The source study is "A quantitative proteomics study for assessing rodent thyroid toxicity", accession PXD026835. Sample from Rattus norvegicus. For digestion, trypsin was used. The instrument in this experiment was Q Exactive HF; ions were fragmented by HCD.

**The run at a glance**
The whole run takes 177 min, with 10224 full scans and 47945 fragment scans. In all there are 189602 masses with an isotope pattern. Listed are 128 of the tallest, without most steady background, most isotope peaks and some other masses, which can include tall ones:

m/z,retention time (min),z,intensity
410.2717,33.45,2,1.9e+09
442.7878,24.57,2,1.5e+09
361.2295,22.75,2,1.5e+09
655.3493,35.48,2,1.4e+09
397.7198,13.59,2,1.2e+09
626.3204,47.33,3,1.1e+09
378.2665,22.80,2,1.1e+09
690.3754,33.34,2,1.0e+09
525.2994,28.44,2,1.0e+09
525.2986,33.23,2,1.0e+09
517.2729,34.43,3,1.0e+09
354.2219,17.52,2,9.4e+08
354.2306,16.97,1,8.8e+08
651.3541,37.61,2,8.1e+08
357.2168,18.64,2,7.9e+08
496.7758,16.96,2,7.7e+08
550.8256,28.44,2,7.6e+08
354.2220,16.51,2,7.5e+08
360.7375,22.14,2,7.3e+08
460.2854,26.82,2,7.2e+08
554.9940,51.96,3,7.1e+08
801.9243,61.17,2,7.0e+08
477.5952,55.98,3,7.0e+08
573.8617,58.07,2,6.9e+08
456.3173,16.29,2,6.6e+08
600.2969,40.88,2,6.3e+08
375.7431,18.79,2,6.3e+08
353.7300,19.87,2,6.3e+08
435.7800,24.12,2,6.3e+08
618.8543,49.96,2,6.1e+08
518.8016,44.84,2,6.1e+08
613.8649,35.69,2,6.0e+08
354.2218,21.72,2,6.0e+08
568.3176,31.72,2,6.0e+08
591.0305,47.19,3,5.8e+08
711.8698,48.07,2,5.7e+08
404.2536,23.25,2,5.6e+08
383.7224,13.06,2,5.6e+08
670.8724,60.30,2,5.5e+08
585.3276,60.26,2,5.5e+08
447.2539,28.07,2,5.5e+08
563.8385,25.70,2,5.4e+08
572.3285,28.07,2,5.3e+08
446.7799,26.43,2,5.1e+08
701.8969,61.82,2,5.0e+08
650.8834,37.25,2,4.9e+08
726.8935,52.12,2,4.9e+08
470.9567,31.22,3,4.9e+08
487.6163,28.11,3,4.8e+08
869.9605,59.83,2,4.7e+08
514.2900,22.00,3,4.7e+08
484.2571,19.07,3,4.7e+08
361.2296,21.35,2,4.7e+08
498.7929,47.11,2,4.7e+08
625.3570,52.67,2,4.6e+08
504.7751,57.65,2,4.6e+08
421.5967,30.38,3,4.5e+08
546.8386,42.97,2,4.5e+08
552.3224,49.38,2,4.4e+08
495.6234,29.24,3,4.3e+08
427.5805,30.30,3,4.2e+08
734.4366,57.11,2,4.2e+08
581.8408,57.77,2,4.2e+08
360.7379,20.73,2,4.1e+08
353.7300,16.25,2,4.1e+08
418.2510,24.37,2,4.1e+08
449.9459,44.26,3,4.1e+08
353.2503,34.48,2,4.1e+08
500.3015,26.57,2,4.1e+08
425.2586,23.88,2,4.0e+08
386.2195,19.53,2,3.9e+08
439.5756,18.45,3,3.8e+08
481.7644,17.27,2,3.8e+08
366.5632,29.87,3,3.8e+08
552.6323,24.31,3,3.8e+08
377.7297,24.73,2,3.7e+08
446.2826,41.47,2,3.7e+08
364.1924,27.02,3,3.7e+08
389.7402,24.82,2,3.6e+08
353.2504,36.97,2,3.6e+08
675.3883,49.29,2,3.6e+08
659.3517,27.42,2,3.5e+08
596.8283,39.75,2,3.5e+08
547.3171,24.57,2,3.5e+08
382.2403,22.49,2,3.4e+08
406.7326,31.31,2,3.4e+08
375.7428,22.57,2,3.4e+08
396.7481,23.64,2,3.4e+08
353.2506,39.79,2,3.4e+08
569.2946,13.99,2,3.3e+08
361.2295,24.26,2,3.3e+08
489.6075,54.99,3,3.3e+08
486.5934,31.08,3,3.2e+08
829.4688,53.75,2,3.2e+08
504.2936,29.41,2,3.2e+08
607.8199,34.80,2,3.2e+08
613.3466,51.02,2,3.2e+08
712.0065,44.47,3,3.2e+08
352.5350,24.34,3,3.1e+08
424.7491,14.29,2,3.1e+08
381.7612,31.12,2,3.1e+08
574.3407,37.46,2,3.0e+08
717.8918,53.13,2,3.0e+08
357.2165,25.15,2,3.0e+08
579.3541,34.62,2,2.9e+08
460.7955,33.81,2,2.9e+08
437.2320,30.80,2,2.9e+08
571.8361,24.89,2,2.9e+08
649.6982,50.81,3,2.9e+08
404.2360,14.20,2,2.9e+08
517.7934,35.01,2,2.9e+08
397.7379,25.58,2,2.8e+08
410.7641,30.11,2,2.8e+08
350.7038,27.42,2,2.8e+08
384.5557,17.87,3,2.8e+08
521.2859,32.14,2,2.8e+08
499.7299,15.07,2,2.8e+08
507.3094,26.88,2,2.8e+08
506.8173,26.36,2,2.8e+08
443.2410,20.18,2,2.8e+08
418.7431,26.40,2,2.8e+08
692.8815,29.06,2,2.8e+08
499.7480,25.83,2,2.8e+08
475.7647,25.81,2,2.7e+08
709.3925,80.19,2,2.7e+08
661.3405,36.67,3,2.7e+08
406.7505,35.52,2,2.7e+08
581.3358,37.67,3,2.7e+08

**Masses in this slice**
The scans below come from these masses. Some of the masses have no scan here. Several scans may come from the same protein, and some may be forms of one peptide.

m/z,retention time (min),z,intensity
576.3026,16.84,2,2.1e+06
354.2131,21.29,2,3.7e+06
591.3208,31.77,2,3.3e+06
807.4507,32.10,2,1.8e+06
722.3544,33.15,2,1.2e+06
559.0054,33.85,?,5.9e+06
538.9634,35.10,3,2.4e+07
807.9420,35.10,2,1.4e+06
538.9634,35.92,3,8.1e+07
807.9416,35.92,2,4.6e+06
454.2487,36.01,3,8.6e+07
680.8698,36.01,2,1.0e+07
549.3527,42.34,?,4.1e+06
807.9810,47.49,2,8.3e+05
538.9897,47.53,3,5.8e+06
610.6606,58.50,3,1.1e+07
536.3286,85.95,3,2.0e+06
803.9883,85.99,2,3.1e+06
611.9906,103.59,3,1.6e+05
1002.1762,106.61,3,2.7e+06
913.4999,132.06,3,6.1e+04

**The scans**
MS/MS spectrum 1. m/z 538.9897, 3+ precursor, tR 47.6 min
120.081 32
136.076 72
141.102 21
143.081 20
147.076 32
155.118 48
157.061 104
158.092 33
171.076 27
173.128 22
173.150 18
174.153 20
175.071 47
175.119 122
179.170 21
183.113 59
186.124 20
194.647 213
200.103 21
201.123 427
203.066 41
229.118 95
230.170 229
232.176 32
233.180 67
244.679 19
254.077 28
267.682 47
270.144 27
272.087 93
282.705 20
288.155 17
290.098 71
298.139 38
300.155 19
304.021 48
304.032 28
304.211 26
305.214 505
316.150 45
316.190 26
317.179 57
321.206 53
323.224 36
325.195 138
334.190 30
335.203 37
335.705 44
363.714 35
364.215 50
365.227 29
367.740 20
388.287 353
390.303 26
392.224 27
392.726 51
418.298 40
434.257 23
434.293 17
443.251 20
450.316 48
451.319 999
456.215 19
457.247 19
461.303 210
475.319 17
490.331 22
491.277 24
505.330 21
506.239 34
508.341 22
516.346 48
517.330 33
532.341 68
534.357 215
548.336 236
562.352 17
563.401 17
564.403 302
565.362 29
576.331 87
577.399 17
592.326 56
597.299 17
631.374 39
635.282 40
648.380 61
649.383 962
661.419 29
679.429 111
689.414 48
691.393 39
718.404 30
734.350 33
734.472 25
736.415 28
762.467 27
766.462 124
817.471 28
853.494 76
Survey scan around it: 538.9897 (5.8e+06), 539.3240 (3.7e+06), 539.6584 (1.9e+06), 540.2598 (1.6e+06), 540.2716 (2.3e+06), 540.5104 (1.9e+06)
Assignments: 267.682 (b2^2+) | 270.144 (internal LSS-18) | 272.087 (internal SSD-18) | 282.705 (y2^2+) | 288.155 (internal LSS) | 290.098 (internal SSD) | 298.139 (internal DLS-18) | 305.214 (tag ion) | 316.150 (internal DLS) | 316.190 (b3-18^2+) | 325.195 (b3^2+) | 434.293 (y1-17) | 451.319 (y1) | 516.346 (b2-18) | 517.330 (b2-17) | 534.357 (b2) | 564.403 (y2) | 631.374 (b3-18) | 649.383 (b3) | 661.419 (y3-18) | 679.429 (y3) | 734.472 (a4) | 762.467 (b4) | 766.462 (y4) | 853.494 (y5)
Putative peptide: TK(+304.21)DLSSDIK(+304.21)
P(correct): 99%

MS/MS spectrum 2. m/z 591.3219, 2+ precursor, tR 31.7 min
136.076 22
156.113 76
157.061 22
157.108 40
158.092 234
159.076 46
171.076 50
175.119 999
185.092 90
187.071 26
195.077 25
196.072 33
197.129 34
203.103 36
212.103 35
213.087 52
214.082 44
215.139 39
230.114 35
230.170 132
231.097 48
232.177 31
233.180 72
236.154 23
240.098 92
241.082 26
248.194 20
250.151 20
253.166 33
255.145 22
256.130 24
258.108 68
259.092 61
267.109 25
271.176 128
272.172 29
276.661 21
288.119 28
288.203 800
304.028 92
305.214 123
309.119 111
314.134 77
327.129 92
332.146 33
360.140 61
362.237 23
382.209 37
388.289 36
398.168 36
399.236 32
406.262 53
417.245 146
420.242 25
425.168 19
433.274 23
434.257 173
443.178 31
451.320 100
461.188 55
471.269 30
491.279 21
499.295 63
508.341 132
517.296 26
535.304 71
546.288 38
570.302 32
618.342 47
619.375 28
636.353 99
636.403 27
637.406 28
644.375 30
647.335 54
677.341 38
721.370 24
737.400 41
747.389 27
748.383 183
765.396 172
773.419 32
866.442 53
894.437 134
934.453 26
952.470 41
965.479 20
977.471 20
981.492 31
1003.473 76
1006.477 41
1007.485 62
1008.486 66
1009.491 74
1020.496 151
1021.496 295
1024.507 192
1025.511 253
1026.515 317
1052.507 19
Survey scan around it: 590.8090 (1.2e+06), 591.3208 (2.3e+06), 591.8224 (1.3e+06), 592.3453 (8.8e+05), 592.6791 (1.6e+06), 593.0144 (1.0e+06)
Assignments: 157.108 (y1-18) | 158.092 (y1-17) | 175.119 (y1) | 185.092 (internal TT-18) | 203.103 (internal TT) | 213.087 (internal TE-18) | 231.097 (internal TE) | 241.082 (internal EE-18) | 259.092 (internal EE) | 271.176 (y2-17) | 288.203 (y2) | 305.214 (tag ion) | 314.134 (internal TTE-18) | 332.146 (internal TTE) | 360.140 (internal TEE) | 399.236 (y3-18) | 406.262 (a1) | 417.245 (y3) | 434.257 (b1) | 461.188 (internal TTEE) | 517.296 (b2-18) | 535.304 (b2) | 546.288 (y4) | 618.342 (b3-18) | 636.353 (b3) | 647.335 (y5) | 737.400 (a4) | 747.389 (b4-18) | 748.383 (y6) | 765.396 (b4) | 866.442 (a5) | 894.437 (b5)
Putative peptide: (+304.21)-ETTEEIR
P(correct): 99%

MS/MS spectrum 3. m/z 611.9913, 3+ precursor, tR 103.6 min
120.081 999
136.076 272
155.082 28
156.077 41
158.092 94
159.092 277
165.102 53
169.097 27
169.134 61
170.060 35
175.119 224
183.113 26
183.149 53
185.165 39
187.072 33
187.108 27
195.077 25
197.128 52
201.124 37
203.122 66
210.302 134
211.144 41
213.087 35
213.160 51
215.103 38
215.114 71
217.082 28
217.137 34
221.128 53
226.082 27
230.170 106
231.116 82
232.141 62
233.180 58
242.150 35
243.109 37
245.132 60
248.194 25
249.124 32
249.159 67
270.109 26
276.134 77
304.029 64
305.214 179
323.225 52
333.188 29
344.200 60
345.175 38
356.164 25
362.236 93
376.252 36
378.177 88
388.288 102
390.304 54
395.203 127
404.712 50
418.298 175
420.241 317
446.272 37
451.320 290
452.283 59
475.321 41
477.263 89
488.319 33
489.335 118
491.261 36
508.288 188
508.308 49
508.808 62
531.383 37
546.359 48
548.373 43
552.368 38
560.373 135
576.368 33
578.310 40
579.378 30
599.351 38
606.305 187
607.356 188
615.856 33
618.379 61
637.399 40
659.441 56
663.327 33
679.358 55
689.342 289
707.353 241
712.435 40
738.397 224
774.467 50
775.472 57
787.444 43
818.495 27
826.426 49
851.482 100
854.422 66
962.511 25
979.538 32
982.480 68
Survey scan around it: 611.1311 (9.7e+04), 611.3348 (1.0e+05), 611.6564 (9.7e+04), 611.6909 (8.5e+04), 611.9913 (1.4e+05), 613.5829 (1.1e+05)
Assignments: 120.081 (immonium F) | 136.076 (immonium Y) | 158.092 (y1-17) | 175.119 (y1) | 185.165 (internal VL-28) | 187.072 (internal GE) | 203.122 (internal MV-28) | 213.160 (internal VL) | 215.114 (y2-17) | 217.137 (internal LM-28) | 221.128 (internal TF-28) | 231.116 (internal MV) | 232.141 (y2) | 242.150 (internal QL) | 245.132 (internal LM) | 249.124 (internal TF) | 276.134 (internal FQ) | 305.214 (tag ion) | 344.200 (internal LMV) | 378.177 (y3-17) | 395.203 (y3) | 420.241 (b1) | 477.263 (b2) | 491.261 (y4-17) | 508.288 (y4) | 578.310 (a3) | 606.305 (b3) | 607.356 (y5) | 679.358 (a4) | 689.342 (b4-18) | 707.353 (b4) | 738.397 (y6) | 826.426 (a5) | 851.482 (y7) | 854.422 (b5) | 962.511 (y8-17) | 979.538 (y8) | 982.480 (b6)
Putative peptide: (+304.21)-N(+0.98)GETFQLMVLYGR picked at isotope +1
P(correct): 90%

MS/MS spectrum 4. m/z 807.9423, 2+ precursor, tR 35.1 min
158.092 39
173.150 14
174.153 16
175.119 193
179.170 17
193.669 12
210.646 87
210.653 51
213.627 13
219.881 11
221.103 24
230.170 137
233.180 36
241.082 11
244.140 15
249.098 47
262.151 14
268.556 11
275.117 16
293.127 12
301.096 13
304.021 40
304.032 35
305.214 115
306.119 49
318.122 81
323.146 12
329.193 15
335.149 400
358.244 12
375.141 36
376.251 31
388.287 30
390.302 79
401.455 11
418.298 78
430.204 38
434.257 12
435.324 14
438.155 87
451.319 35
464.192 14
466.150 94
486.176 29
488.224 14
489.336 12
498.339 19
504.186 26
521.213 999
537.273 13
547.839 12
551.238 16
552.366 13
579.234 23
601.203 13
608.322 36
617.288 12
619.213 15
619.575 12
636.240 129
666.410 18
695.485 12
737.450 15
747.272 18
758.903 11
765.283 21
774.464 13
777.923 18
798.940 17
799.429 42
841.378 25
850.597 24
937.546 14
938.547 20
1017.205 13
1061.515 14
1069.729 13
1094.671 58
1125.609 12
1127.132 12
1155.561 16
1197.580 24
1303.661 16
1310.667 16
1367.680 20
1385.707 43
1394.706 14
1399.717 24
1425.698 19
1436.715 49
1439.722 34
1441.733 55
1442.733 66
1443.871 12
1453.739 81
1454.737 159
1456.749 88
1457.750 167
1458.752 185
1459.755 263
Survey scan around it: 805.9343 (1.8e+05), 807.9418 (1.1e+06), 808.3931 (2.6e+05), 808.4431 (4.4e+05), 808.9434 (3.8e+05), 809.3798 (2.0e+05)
Assignments: 158.092 (y1-17) | 175.119 (y1) | 305.214 (tag ion) | 318.122 (y2-17) | 335.149 (y2) | 390.302 (a1) | 418.298 (b1) | 464.192 (y3) | 504.186 (y4-17) | 521.213 (y4) | 547.839 (b4^2+) | 619.213 (y5-17) | 636.240 (y5) | 747.272 (y6-18) | 765.283 (y6) | 798.940 (precursor-18^2+) | 799.429 (precursor-17^2+) | 850.597 (b2) | 1094.671 (b4) | 1197.580 (y7)
Putative peptide: (+304.21)-IK(+304.21)EN(+0.98)GEC(+57.02)R
P(correct): 99%

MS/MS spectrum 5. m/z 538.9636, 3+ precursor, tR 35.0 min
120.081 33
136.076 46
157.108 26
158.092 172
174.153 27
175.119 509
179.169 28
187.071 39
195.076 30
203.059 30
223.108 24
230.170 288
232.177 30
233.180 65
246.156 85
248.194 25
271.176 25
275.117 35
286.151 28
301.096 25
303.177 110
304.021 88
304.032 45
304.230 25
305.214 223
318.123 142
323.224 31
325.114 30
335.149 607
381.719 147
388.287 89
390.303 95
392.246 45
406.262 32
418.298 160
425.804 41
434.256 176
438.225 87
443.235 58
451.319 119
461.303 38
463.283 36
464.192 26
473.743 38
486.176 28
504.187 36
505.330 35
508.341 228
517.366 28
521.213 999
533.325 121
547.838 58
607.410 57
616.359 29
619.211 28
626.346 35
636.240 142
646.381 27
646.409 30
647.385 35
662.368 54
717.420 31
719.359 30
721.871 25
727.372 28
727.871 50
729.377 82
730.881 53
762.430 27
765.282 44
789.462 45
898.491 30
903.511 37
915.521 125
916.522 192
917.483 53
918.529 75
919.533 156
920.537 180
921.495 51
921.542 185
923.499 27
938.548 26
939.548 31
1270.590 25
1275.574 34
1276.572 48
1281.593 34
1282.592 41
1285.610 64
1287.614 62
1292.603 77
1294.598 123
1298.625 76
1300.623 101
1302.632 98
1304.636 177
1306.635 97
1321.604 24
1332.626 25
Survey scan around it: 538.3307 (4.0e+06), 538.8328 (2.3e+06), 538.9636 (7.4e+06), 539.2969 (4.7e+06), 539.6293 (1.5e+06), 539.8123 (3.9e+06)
The same neutral mass as scan 4, in a different charge state and at about the same time. Recurring here: that scan's b1, b4^2+, y1, y2, y3, y4, y5 and y6.
Assignments: 157.108 (y1-18) | 158.092 (y1-17) | 175.119 (y1) | 305.214 (tag ion) | 318.123 (y2-17) | 335.149 (y2) | 390.303 (a1) | 418.298 (b1) | 425.804 (b2^2+) | 464.192 (y3) | 504.187 (y4-17) | 521.213 (y4) | 547.838 (b4^2+) | 619.211 (y5-17) | 636.240 (y5) | 765.282 (y6)
Putative peptide: (+304.21)-IK(+304.21)EN(+0.98)GEC(+57.02)R
P(correct): 99%

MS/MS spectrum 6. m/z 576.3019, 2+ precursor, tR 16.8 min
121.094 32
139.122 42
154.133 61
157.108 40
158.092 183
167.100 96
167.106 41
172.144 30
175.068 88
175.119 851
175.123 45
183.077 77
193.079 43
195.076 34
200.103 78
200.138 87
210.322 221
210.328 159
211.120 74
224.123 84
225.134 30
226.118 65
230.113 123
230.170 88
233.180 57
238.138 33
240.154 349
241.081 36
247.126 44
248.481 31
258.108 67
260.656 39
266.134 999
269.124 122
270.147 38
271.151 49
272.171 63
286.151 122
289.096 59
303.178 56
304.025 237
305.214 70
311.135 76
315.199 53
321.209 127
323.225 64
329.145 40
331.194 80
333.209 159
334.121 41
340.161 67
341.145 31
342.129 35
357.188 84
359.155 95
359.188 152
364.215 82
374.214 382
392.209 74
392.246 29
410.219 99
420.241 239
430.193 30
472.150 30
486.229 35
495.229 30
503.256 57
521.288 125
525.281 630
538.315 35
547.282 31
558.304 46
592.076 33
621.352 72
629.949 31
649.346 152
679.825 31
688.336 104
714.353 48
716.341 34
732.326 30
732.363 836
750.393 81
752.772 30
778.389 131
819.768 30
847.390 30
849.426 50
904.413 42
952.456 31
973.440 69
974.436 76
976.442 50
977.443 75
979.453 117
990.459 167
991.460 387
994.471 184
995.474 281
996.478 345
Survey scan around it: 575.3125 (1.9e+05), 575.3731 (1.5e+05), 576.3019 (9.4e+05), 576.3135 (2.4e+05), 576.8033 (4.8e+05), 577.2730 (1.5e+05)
Assignments: 157.108 (y1-18) | 158.092 (y1-17) | 175.119 (y1) | 286.151 (y2-17) | 303.178 (y2) | 305.214 (tag ion) | 311.135 (internal QEA-18) | 329.145 (internal QEA) | 341.145 (internal TQE-18) | 357.188 (y3-17) | 359.155 (internal TQE) | 374.214 (y3) | 392.246 (a1) | 420.241 (b1) | 430.193 (internal TQEA) | 486.229 (y4-17) | 503.256 (y4) | 521.288 (b2) | 621.352 (a3) | 649.346 (b3) | 714.353 (y6-18) | 732.363 (y6) | 750.393 (a4) | 778.389 (b4) | 849.426 (b5)
Putative peptide: (+304.21)-DTQEAQR
P(correct): 99%

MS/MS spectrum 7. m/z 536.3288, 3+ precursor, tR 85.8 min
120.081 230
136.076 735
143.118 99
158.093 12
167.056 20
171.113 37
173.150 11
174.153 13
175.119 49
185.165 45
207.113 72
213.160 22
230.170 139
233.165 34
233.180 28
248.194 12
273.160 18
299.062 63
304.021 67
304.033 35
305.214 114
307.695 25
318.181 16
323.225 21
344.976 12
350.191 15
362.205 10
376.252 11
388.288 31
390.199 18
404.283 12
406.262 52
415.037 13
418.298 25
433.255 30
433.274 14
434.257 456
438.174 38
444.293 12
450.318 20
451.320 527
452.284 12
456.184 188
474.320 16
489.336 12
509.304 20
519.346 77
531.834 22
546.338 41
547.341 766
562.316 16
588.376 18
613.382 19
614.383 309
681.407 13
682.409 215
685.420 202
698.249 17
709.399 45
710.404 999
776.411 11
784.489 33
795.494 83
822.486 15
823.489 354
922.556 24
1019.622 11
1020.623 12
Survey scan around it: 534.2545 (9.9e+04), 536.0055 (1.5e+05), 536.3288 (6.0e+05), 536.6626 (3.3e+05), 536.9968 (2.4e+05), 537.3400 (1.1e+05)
Assignments: 136.076 (immonium Y) | 143.118 (internal VA-28) | 171.113 (internal VA) | 185.165 (internal LV-28) | 213.160 (internal LV) | 305.214 (tag ion) | 307.695 (y2^2+) | 406.262 (a1) | 434.257 (b1) | 451.320 (y1) | 519.346 (a2) | 547.341 (b2) | 614.383 (y2) | 682.409 (a3) | 685.420 (y3) | 710.404 (b3) | 784.489 (y4) | 795.494 (a4) | 823.489 (b4) | 922.556 (b5)
Putative peptide: (+304.21)-ELYLVAYK(+304.21)
P(correct): 99%

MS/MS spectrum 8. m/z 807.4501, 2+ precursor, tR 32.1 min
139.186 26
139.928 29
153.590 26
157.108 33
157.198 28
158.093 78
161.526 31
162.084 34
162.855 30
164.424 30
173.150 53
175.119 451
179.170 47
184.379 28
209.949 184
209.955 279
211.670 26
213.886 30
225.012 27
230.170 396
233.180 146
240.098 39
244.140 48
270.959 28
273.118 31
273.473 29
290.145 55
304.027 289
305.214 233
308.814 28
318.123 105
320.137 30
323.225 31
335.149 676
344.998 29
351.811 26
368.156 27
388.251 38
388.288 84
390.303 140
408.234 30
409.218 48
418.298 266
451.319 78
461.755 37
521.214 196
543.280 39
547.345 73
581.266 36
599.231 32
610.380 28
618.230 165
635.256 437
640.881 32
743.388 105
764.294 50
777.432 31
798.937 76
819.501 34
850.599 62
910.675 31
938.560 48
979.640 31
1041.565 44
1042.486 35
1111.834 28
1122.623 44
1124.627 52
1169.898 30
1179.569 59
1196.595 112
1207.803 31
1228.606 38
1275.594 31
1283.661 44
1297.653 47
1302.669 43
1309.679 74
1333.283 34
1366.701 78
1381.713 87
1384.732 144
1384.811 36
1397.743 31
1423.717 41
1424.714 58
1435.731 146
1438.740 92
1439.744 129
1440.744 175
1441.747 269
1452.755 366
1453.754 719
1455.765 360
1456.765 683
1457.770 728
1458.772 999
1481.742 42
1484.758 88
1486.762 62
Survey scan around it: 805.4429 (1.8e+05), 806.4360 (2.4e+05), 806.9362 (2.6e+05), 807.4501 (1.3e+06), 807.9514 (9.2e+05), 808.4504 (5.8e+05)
Against scan 5, this peptide measures about 0.98 Da lighter. Shared peaks include that scan's b1, y1, y2 and y4. Moved by the same mass, divided by the ion's charge: scan 5's b4^2+ to 547.345, y5 to 635.256, y6 to 764.294.
Assignments: 157.108 (y1-18) | 158.093 (y1-17) | 175.119 (y1) | 305.214 (tag ion) | 318.123 (y2-17) | 335.149 (y2) | 390.303 (a1) | 418.298 (b1) | 521.214 (y4) | 547.345 (b4^2+) | 618.230 (y5-17) | 635.256 (y5) | 764.294 (y6) | 798.937 (precursor-17^2+) | 850.599 (b2) | 979.640 (b3) | 1179.569 (y7-17) | 1196.595 (y7)
Putative peptide: (+304.21)-IK(+304.21)ENGEC(+57.02)R
P(correct): 99%

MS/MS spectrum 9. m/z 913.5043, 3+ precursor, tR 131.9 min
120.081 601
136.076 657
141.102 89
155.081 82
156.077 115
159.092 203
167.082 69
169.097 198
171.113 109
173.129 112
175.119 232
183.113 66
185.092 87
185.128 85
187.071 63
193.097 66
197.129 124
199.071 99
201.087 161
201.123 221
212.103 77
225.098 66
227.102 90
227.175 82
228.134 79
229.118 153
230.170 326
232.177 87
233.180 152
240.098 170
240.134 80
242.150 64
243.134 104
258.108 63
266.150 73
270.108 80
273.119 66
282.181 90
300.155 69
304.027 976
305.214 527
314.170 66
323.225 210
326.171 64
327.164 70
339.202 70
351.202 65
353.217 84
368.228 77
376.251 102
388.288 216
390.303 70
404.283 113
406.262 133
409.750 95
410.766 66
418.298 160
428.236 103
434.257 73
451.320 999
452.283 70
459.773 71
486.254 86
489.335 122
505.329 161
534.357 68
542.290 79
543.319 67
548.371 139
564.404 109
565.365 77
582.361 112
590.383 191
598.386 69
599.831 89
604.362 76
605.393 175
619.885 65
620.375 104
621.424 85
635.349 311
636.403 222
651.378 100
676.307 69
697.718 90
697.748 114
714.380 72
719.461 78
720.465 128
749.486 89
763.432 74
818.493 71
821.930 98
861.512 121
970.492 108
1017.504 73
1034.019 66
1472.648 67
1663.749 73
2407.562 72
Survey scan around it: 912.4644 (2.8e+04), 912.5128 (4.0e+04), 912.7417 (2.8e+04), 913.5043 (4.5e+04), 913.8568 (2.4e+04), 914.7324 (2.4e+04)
Assignments: -
Putative peptide: unassigned

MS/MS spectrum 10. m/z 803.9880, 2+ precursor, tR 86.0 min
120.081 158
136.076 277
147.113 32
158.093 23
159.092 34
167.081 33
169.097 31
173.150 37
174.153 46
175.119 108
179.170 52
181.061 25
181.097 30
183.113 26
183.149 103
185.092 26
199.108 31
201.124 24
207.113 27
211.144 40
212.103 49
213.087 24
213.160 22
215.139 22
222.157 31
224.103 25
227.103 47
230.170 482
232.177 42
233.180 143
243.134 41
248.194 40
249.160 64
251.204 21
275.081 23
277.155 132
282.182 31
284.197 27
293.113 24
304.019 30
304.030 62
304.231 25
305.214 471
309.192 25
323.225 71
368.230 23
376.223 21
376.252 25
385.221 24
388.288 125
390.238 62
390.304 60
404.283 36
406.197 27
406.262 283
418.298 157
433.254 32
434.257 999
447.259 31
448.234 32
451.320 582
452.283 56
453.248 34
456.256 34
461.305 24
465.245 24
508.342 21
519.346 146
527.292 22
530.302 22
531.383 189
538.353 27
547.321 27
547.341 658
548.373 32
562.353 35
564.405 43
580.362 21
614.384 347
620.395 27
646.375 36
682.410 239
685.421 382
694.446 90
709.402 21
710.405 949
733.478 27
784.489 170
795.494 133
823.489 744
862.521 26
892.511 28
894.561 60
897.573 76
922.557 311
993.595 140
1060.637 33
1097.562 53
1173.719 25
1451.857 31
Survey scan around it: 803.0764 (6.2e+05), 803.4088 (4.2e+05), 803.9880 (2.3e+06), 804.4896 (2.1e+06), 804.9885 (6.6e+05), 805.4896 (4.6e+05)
The same neutral mass as scan 7, in a different charge state and at about the same time. Recurring here: scan 7's b2, b3, b4, b5, y1, y2, y3 and y4.
Assignments: 136.076 (immonium Y) | 213.160 (internal LV) | 249.160 (internal LY-28) | 277.155 (internal LY) | 284.197 (internal LVA) | 305.214 (tag ion) | 376.223 (internal YLV) | 390.238 (internal LYL) | 406.262 (a1) | 434.257 (b1) | 447.259 (internal YLVA) | 451.320 (y1) | 519.346 (a2) | 547.341 (b2) | 614.384 (y2) | 682.410 (a3) | 685.421 (y3) | 710.405 (b3) | 784.489 (y4) | 795.494 (a4) | 823.489 (b4) | 894.561 (a5) | 897.573 (y5) | 922.557 (b5) | 993.595 (b6) | 1060.637 (y6) | 1173.719 (y7)
Putative peptide: (+304.21)-ELYLVAYK(+304.21)
P(correct): 99%

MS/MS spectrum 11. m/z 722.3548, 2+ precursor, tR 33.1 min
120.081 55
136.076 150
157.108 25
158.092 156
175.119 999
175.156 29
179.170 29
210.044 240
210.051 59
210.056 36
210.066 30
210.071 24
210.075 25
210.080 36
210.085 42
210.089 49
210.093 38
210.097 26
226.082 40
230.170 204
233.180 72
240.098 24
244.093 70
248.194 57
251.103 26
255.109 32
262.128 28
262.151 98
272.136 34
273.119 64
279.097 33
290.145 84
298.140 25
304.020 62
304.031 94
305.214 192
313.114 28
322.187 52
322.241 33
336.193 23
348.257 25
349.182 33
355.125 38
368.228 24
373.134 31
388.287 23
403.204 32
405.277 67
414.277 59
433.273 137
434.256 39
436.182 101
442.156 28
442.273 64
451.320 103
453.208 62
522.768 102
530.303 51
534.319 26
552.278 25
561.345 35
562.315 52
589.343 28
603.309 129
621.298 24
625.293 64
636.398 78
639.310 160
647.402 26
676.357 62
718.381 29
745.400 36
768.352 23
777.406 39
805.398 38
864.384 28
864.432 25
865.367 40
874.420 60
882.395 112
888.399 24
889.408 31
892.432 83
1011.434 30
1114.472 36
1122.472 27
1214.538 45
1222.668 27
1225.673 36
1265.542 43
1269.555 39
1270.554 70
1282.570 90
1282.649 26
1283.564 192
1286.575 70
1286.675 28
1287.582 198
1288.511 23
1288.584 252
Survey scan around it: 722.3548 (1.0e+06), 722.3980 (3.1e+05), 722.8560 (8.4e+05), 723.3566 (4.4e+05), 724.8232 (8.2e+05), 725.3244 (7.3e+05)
Assignments: 136.076 (immonium Y) | 157.108 (y1-18) | 158.092 (y1-17) | 175.119 (y1) | 272.136 (y2-18) | 273.119 (y2-17) | 290.145 (y2) | 305.214 (tag ion) | 355.125 (internal ENE-18) | 373.134 (internal ENE) | 405.277 (a1) | 433.273 (b1) | 436.182 (y3-17) | 453.208 (y3) | 534.319 (a2) | 552.278 (y4) | 562.315 (b2) | 621.298 (y5-18) | 639.310 (y5) | 676.357 (b3) | 768.352 (y6) | 777.406 (a4) | 805.398 (b4) | 864.384 (y7-18) | 864.432 (a5) | 865.367 (y7-17) | 874.420 (b5-18) | 882.395 (y7) | 892.432 (b5) | 1011.434 (y8)
Putative peptide: (+304.21)-QENESVYDR
P(correct): 99%

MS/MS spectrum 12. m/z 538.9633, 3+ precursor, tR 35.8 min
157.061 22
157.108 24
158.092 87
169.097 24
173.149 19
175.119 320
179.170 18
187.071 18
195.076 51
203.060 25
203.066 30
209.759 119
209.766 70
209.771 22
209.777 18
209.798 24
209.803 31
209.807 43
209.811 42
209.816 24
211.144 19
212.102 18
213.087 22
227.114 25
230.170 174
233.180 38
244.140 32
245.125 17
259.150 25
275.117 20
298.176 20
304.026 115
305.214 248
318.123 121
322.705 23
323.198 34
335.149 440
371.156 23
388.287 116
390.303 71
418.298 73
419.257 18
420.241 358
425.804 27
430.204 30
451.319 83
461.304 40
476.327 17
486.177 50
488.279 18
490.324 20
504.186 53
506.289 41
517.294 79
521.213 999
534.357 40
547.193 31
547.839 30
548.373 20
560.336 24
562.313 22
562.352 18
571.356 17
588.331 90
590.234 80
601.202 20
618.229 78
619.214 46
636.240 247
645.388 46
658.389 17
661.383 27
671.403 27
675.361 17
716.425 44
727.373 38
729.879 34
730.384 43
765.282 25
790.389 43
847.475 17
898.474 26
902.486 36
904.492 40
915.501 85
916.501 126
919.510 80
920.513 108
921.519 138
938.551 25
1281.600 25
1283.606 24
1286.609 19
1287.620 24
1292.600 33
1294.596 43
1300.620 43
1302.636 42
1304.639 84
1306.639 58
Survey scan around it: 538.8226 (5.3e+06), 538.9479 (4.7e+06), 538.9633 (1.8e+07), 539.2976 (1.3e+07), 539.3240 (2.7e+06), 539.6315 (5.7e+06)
The same precursor as scan 5. Shared peaks include scan 5's b1, b2^2+, b4^2+, y1, y2, y4, y5 and y6.
Assignments: 157.108 (y1-18) | 158.092 (y1-17) | 175.119 (y1) | 305.214 (tag ion) | 318.123 (y2-17) | 335.149 (y2) | 390.303 (a1) | 418.298 (b1) | 425.804 (b2^2+) | 490.324 (b3^2+) | 504.186 (y4-17) | 521.213 (y4) | 547.839 (b4^2+) | 618.229 (y5-18) | 619.214 (y5-17) | 636.240 (y5) | 765.282 (y6)
Putative peptide: (+304.21)-IK(+304.21)EN(+0.98)GEC(+57.02)R
P(correct): 99%

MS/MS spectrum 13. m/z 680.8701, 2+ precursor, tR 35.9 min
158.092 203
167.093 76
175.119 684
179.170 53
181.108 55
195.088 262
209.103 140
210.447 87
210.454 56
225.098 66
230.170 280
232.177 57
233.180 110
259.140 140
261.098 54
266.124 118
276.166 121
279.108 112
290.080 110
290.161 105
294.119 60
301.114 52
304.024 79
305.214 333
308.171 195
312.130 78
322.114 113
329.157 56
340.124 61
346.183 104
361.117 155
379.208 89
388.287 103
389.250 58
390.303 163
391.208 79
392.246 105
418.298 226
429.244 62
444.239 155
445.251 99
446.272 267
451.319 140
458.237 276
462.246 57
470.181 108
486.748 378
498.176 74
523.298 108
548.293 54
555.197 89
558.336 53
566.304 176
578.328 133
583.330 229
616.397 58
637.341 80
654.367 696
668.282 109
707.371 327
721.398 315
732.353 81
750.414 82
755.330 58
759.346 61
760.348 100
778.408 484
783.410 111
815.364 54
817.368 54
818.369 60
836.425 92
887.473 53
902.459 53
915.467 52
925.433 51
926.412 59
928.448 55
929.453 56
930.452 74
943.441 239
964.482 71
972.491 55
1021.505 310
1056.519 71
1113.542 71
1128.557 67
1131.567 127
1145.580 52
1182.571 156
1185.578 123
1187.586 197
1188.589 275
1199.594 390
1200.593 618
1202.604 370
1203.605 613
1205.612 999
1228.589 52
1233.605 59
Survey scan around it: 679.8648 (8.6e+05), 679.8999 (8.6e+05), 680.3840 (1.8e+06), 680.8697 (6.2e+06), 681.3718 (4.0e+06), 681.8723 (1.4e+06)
Assignments: 158.092 (y1-17) | 175.119 (y1) | 259.140 (y2-17) | 266.124 (internal AHG) | 276.166 (y2) | 305.214 (tag ion) | 308.171 (internal HGI) | 361.117 (internal C(+57.02)EA) | 379.208 (internal AHGI) | 389.250 (y3) | 390.303 (a1) | 418.298 (b1) | 429.244 (y4-17) | 446.272 (y4) | 458.237 (b5^2+) | 486.748 (b6^2+) | 498.176 (internal C(+57.02)EAH) | 566.304 (y5-17) | 578.328 (b2) | 583.330 (y5) | 637.341 (y6-17) | 654.367 (y6) | 707.371 (b3) | 750.414 (a4) | 778.408 (b4) | 783.410 (y7) | 887.473 (a5) | 915.467 (b5) | 925.433 (y8-18) | 926.412 (y8-17) | 943.441 (y8) | 972.491 (b6)
Putative peptide: (+304.21)-LC(+57.02)EAHGITR
P(correct): 99%

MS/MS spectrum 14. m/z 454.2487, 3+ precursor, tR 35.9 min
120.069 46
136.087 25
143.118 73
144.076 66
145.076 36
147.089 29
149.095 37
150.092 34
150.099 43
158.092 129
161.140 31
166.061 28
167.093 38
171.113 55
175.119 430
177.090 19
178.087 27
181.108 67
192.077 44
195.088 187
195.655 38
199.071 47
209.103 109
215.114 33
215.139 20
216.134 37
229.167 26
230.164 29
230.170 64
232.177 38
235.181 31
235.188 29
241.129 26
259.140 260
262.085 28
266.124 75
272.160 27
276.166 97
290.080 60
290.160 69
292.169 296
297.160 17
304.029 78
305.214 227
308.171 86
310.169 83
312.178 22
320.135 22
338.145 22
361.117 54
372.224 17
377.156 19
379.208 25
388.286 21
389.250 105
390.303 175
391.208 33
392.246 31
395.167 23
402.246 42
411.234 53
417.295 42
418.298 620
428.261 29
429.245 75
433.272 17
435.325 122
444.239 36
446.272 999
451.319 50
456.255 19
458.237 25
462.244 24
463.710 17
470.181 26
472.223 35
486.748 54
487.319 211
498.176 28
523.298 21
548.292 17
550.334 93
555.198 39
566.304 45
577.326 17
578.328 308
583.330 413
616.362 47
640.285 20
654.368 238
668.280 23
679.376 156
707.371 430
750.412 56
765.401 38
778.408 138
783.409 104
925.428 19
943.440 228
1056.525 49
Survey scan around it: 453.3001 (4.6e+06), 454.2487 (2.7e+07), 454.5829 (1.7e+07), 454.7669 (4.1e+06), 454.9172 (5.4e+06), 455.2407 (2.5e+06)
Same neutral mass as scan 13, in a different charge state and at about the same time. Recurring here: that scan's y1, y2, y3, y4, y5, y6, y7 and y8.
Assignments: 143.118 (internal GI-28) | 158.092 (y1-17) | 167.093 (internal HG-28) | 171.113 (internal GI) | 175.119 (y1) | 181.108 (internal AH-28) | 195.088 (internal HG) | 209.103 (internal AH) | 215.139 (internal IT) | 259.140 (y2-17) | 262.085 (internal C(+57.02)E-28) | 266.124 (internal AHG) | 272.160 (internal GIT) | 276.166 (y2) | 290.080 (internal C(+57.02)E) | 292.169 (y5^2+) | 305.214 (tag ion) | 308.171 (internal HGI) | 320.135 (internal EAH-18) | 338.145 (internal EAH) | 361.117 (internal C(+57.02)EA) | 372.224 (y3-17) | 379.208 (internal AHGI) | 389.250 (y3) | 390.303 (a1) | 395.167 (internal EAHG) | 418.298 (b1) | 428.261 (y4-18) | 429.245 (y4-17) | 446.272 (y4) | 458.237 (b5^2+) | 463.710 (y8-17^2+) | 472.223 (y8^2+) | 486.748 (b6^2+) | 498.176 (internal C(+57.02)EAH) | 550.334 (a2) | 566.304 (y5-17) | 578.328 (b2) | 583.330 (y5) | 654.368 (y6) | 679.376 (a3) | 707.371 (b3) | 750.412 (a4) | 765.401 (y7-18) | 778.408 (b4) | 783.409 (y7) | 925.428 (y8-18) | 943.440 (y8)
Putative peptide: (+304.21)-LC(+57.02)EAHGITR
P(correct): 99%

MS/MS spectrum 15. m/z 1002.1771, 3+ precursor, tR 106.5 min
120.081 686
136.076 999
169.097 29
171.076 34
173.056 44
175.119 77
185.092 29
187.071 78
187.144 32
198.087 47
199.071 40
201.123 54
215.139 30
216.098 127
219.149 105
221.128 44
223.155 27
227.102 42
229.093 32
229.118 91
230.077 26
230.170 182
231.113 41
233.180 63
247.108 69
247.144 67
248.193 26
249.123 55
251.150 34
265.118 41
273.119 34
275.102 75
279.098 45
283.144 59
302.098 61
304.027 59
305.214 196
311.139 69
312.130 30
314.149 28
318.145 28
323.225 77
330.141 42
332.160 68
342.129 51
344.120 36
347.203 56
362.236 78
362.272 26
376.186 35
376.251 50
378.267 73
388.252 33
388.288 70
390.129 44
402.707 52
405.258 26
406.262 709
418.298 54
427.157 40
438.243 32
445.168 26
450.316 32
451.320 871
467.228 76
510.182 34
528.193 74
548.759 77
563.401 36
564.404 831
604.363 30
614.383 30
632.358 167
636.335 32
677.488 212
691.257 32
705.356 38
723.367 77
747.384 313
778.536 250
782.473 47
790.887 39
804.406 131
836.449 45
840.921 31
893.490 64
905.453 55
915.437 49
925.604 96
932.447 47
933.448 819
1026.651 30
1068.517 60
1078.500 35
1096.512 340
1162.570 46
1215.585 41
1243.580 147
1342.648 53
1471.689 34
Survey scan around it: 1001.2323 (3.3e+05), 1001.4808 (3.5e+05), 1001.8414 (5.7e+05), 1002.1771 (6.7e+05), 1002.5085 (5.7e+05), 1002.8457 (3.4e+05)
Assignments: 120.081 (immonium F) | 136.076 (immonium Y) | 173.056 (internal DG) | 187.071 (internal GE) | 187.144 (internal TI-28) | 198.087 (internal NT-18) | 201.123 (internal VE-28) | 215.139 (internal TI) | 216.098 (internal NT) | 219.149 (internal FV-28) | 221.128 (internal TF-28) | 227.102 (internal PE) | 229.093 (internal GGN) | 229.118 (internal VE) | 230.077 (internal DGG) | 231.113 (internal TF-18) | 247.144 (internal FV) | 249.123 (internal TF) | 273.119 (internal GNT) | 279.098 (internal YD) | 283.144 (internal YF-28) | 302.098 (internal EDG) | 305.214 (tag ion) | 311.139 (internal YF) | 330.141 (internal GGNT) | 342.129 (internal PED) | 344.120 (internal DGGN) | 376.186 (internal FVE) | 378.267 (a1) | 406.262 (b1) | 451.320 (y1) | 528.193 (internal PEDGE) | 564.404 (y2) | 604.363 (a3) | 632.358 (b3) | 677.488 (y3) | 691.257 (internal PEDGEY) | 747.384 (b4) | 778.536 (y4) | 804.406 (b5) | 905.453 (a6) | 915.437 (b6-18) | 925.604 (y5) | 933.448 (b6) | 1026.651 (y6) | 1068.517 (a7) | 1078.500 (b7-18) | 1096.512 (b7) | 1215.585 (a8) | 1243.580 (b8) | 1342.648 (b9) | 1471.689 (b10)
Putative peptide: (+304.21)-TPEDGEYFVEYDGGNTFTILK(+304.21) picked at isotope +1
P(correct): 99%

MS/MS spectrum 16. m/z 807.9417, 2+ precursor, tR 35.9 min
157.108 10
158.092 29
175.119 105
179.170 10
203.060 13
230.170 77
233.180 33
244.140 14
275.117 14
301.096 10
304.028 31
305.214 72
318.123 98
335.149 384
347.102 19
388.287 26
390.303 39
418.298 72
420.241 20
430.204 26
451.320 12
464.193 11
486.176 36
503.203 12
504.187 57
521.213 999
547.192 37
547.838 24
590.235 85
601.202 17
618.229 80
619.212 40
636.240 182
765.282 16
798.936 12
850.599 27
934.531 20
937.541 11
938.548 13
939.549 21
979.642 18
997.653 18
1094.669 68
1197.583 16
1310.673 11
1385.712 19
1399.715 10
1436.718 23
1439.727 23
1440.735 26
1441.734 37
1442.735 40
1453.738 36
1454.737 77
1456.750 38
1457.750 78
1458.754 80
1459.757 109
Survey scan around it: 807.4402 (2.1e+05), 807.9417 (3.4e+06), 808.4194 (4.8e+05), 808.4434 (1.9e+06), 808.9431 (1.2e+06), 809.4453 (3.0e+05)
The same neutral mass as scan 5, in a different charge state. Recurring here: that scan's b1, b4^2+, y1, y2, y3, y4, y5 and y6.
Assignments: 157.108 (y1-18) | 158.092 (y1-17) | 175.119 (y1) | 305.214 (tag ion) | 318.123 (y2-17) | 335.149 (y2) | 347.102 (internal GEC(+57.02)) | 390.303 (a1) | 418.298 (b1) | 464.193 (y3) | 503.203 (y4-18) | 504.187 (y4-17) | 521.213 (y4) | 547.838 (b4^2+) | 618.229 (y5-18) | 619.212 (y5-17) | 636.240 (y5) | 765.282 (y6) | 798.936 (precursor-18^2+) | 850.599 (b2) | 979.642 (b3) | 1094.669 (b4) | 1197.583 (y7)
Putative peptide: (+304.21)-IK(+304.21)EN(+0.98)GEC(+57.02)R
P(correct): 99%

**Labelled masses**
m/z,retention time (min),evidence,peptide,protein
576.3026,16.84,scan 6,(+304.21)-DTQEAQR,Iqgap1
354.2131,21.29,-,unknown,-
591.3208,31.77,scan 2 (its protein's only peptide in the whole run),(+304.21)-ETTEEIR,Dhrs3 (rests on one peptide)
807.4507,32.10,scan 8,(+304.21)-IK(+304.21)ENGEC(+57.02)R,Major urinary protein (P02761)
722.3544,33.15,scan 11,(+304.21)-QENESVYDR,Hnrnpul1
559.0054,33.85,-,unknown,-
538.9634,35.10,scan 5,(+304.21)-IK(+304.21)EN(+0.98)GEC(+57.02)R,Major urinary protein (P02761)
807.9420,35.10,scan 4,(+304.21)-IK(+304.21)EN(+0.98)GEC(+57.02)R,Major urinary protein (P02761)
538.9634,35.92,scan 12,(+304.21)-IK(+304.21)EN(+0.98)GEC(+57.02)R,Major urinary protein (P02761)
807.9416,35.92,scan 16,(+304.21)-IK(+304.21)EN(+0.98)GEC(+57.02)R,Major urinary protein (P02761)
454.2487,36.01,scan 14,(+304.21)-LC(+57.02)EAHGITR,Major urinary protein (P02761)
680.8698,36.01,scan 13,(+304.21)-LC(+57.02)EAHGITR,Major urinary protein (P02761)
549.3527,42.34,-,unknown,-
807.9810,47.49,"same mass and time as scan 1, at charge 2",TK(+304.21)DLSSDIK(+304.21),Major urinary protein (P02761)
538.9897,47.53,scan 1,TK(+304.21)DLSSDIK(+304.21),Major urinary protein (P02761)
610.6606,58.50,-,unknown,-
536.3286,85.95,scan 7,(+304.21)-ELYLVAYK(+304.21),Major urinary protein (P02761)
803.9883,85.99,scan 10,(+304.21)-ELYLVAYK(+304.21),Major urinary protein (P02761)
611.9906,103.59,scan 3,(+304.21)-N(+0.98)GETFQLMVLYGR picked at isotope +1,Major urinary protein (P02761)
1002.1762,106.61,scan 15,(+304.21)-TPEDGEYFVEYDGGNTFTILK(+304.21) picked at isotope +1,Major urinary protein (P02761)
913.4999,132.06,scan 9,unknown,-

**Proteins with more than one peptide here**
- Scans 1, 3, 4, 5, 7, 8, 10, 12, 13, 14, 15 and 16: 6 peptides of Major urinary protein (P02761). These scans cover residues 77-113, 129-150 and 156-164 of its 181 residues.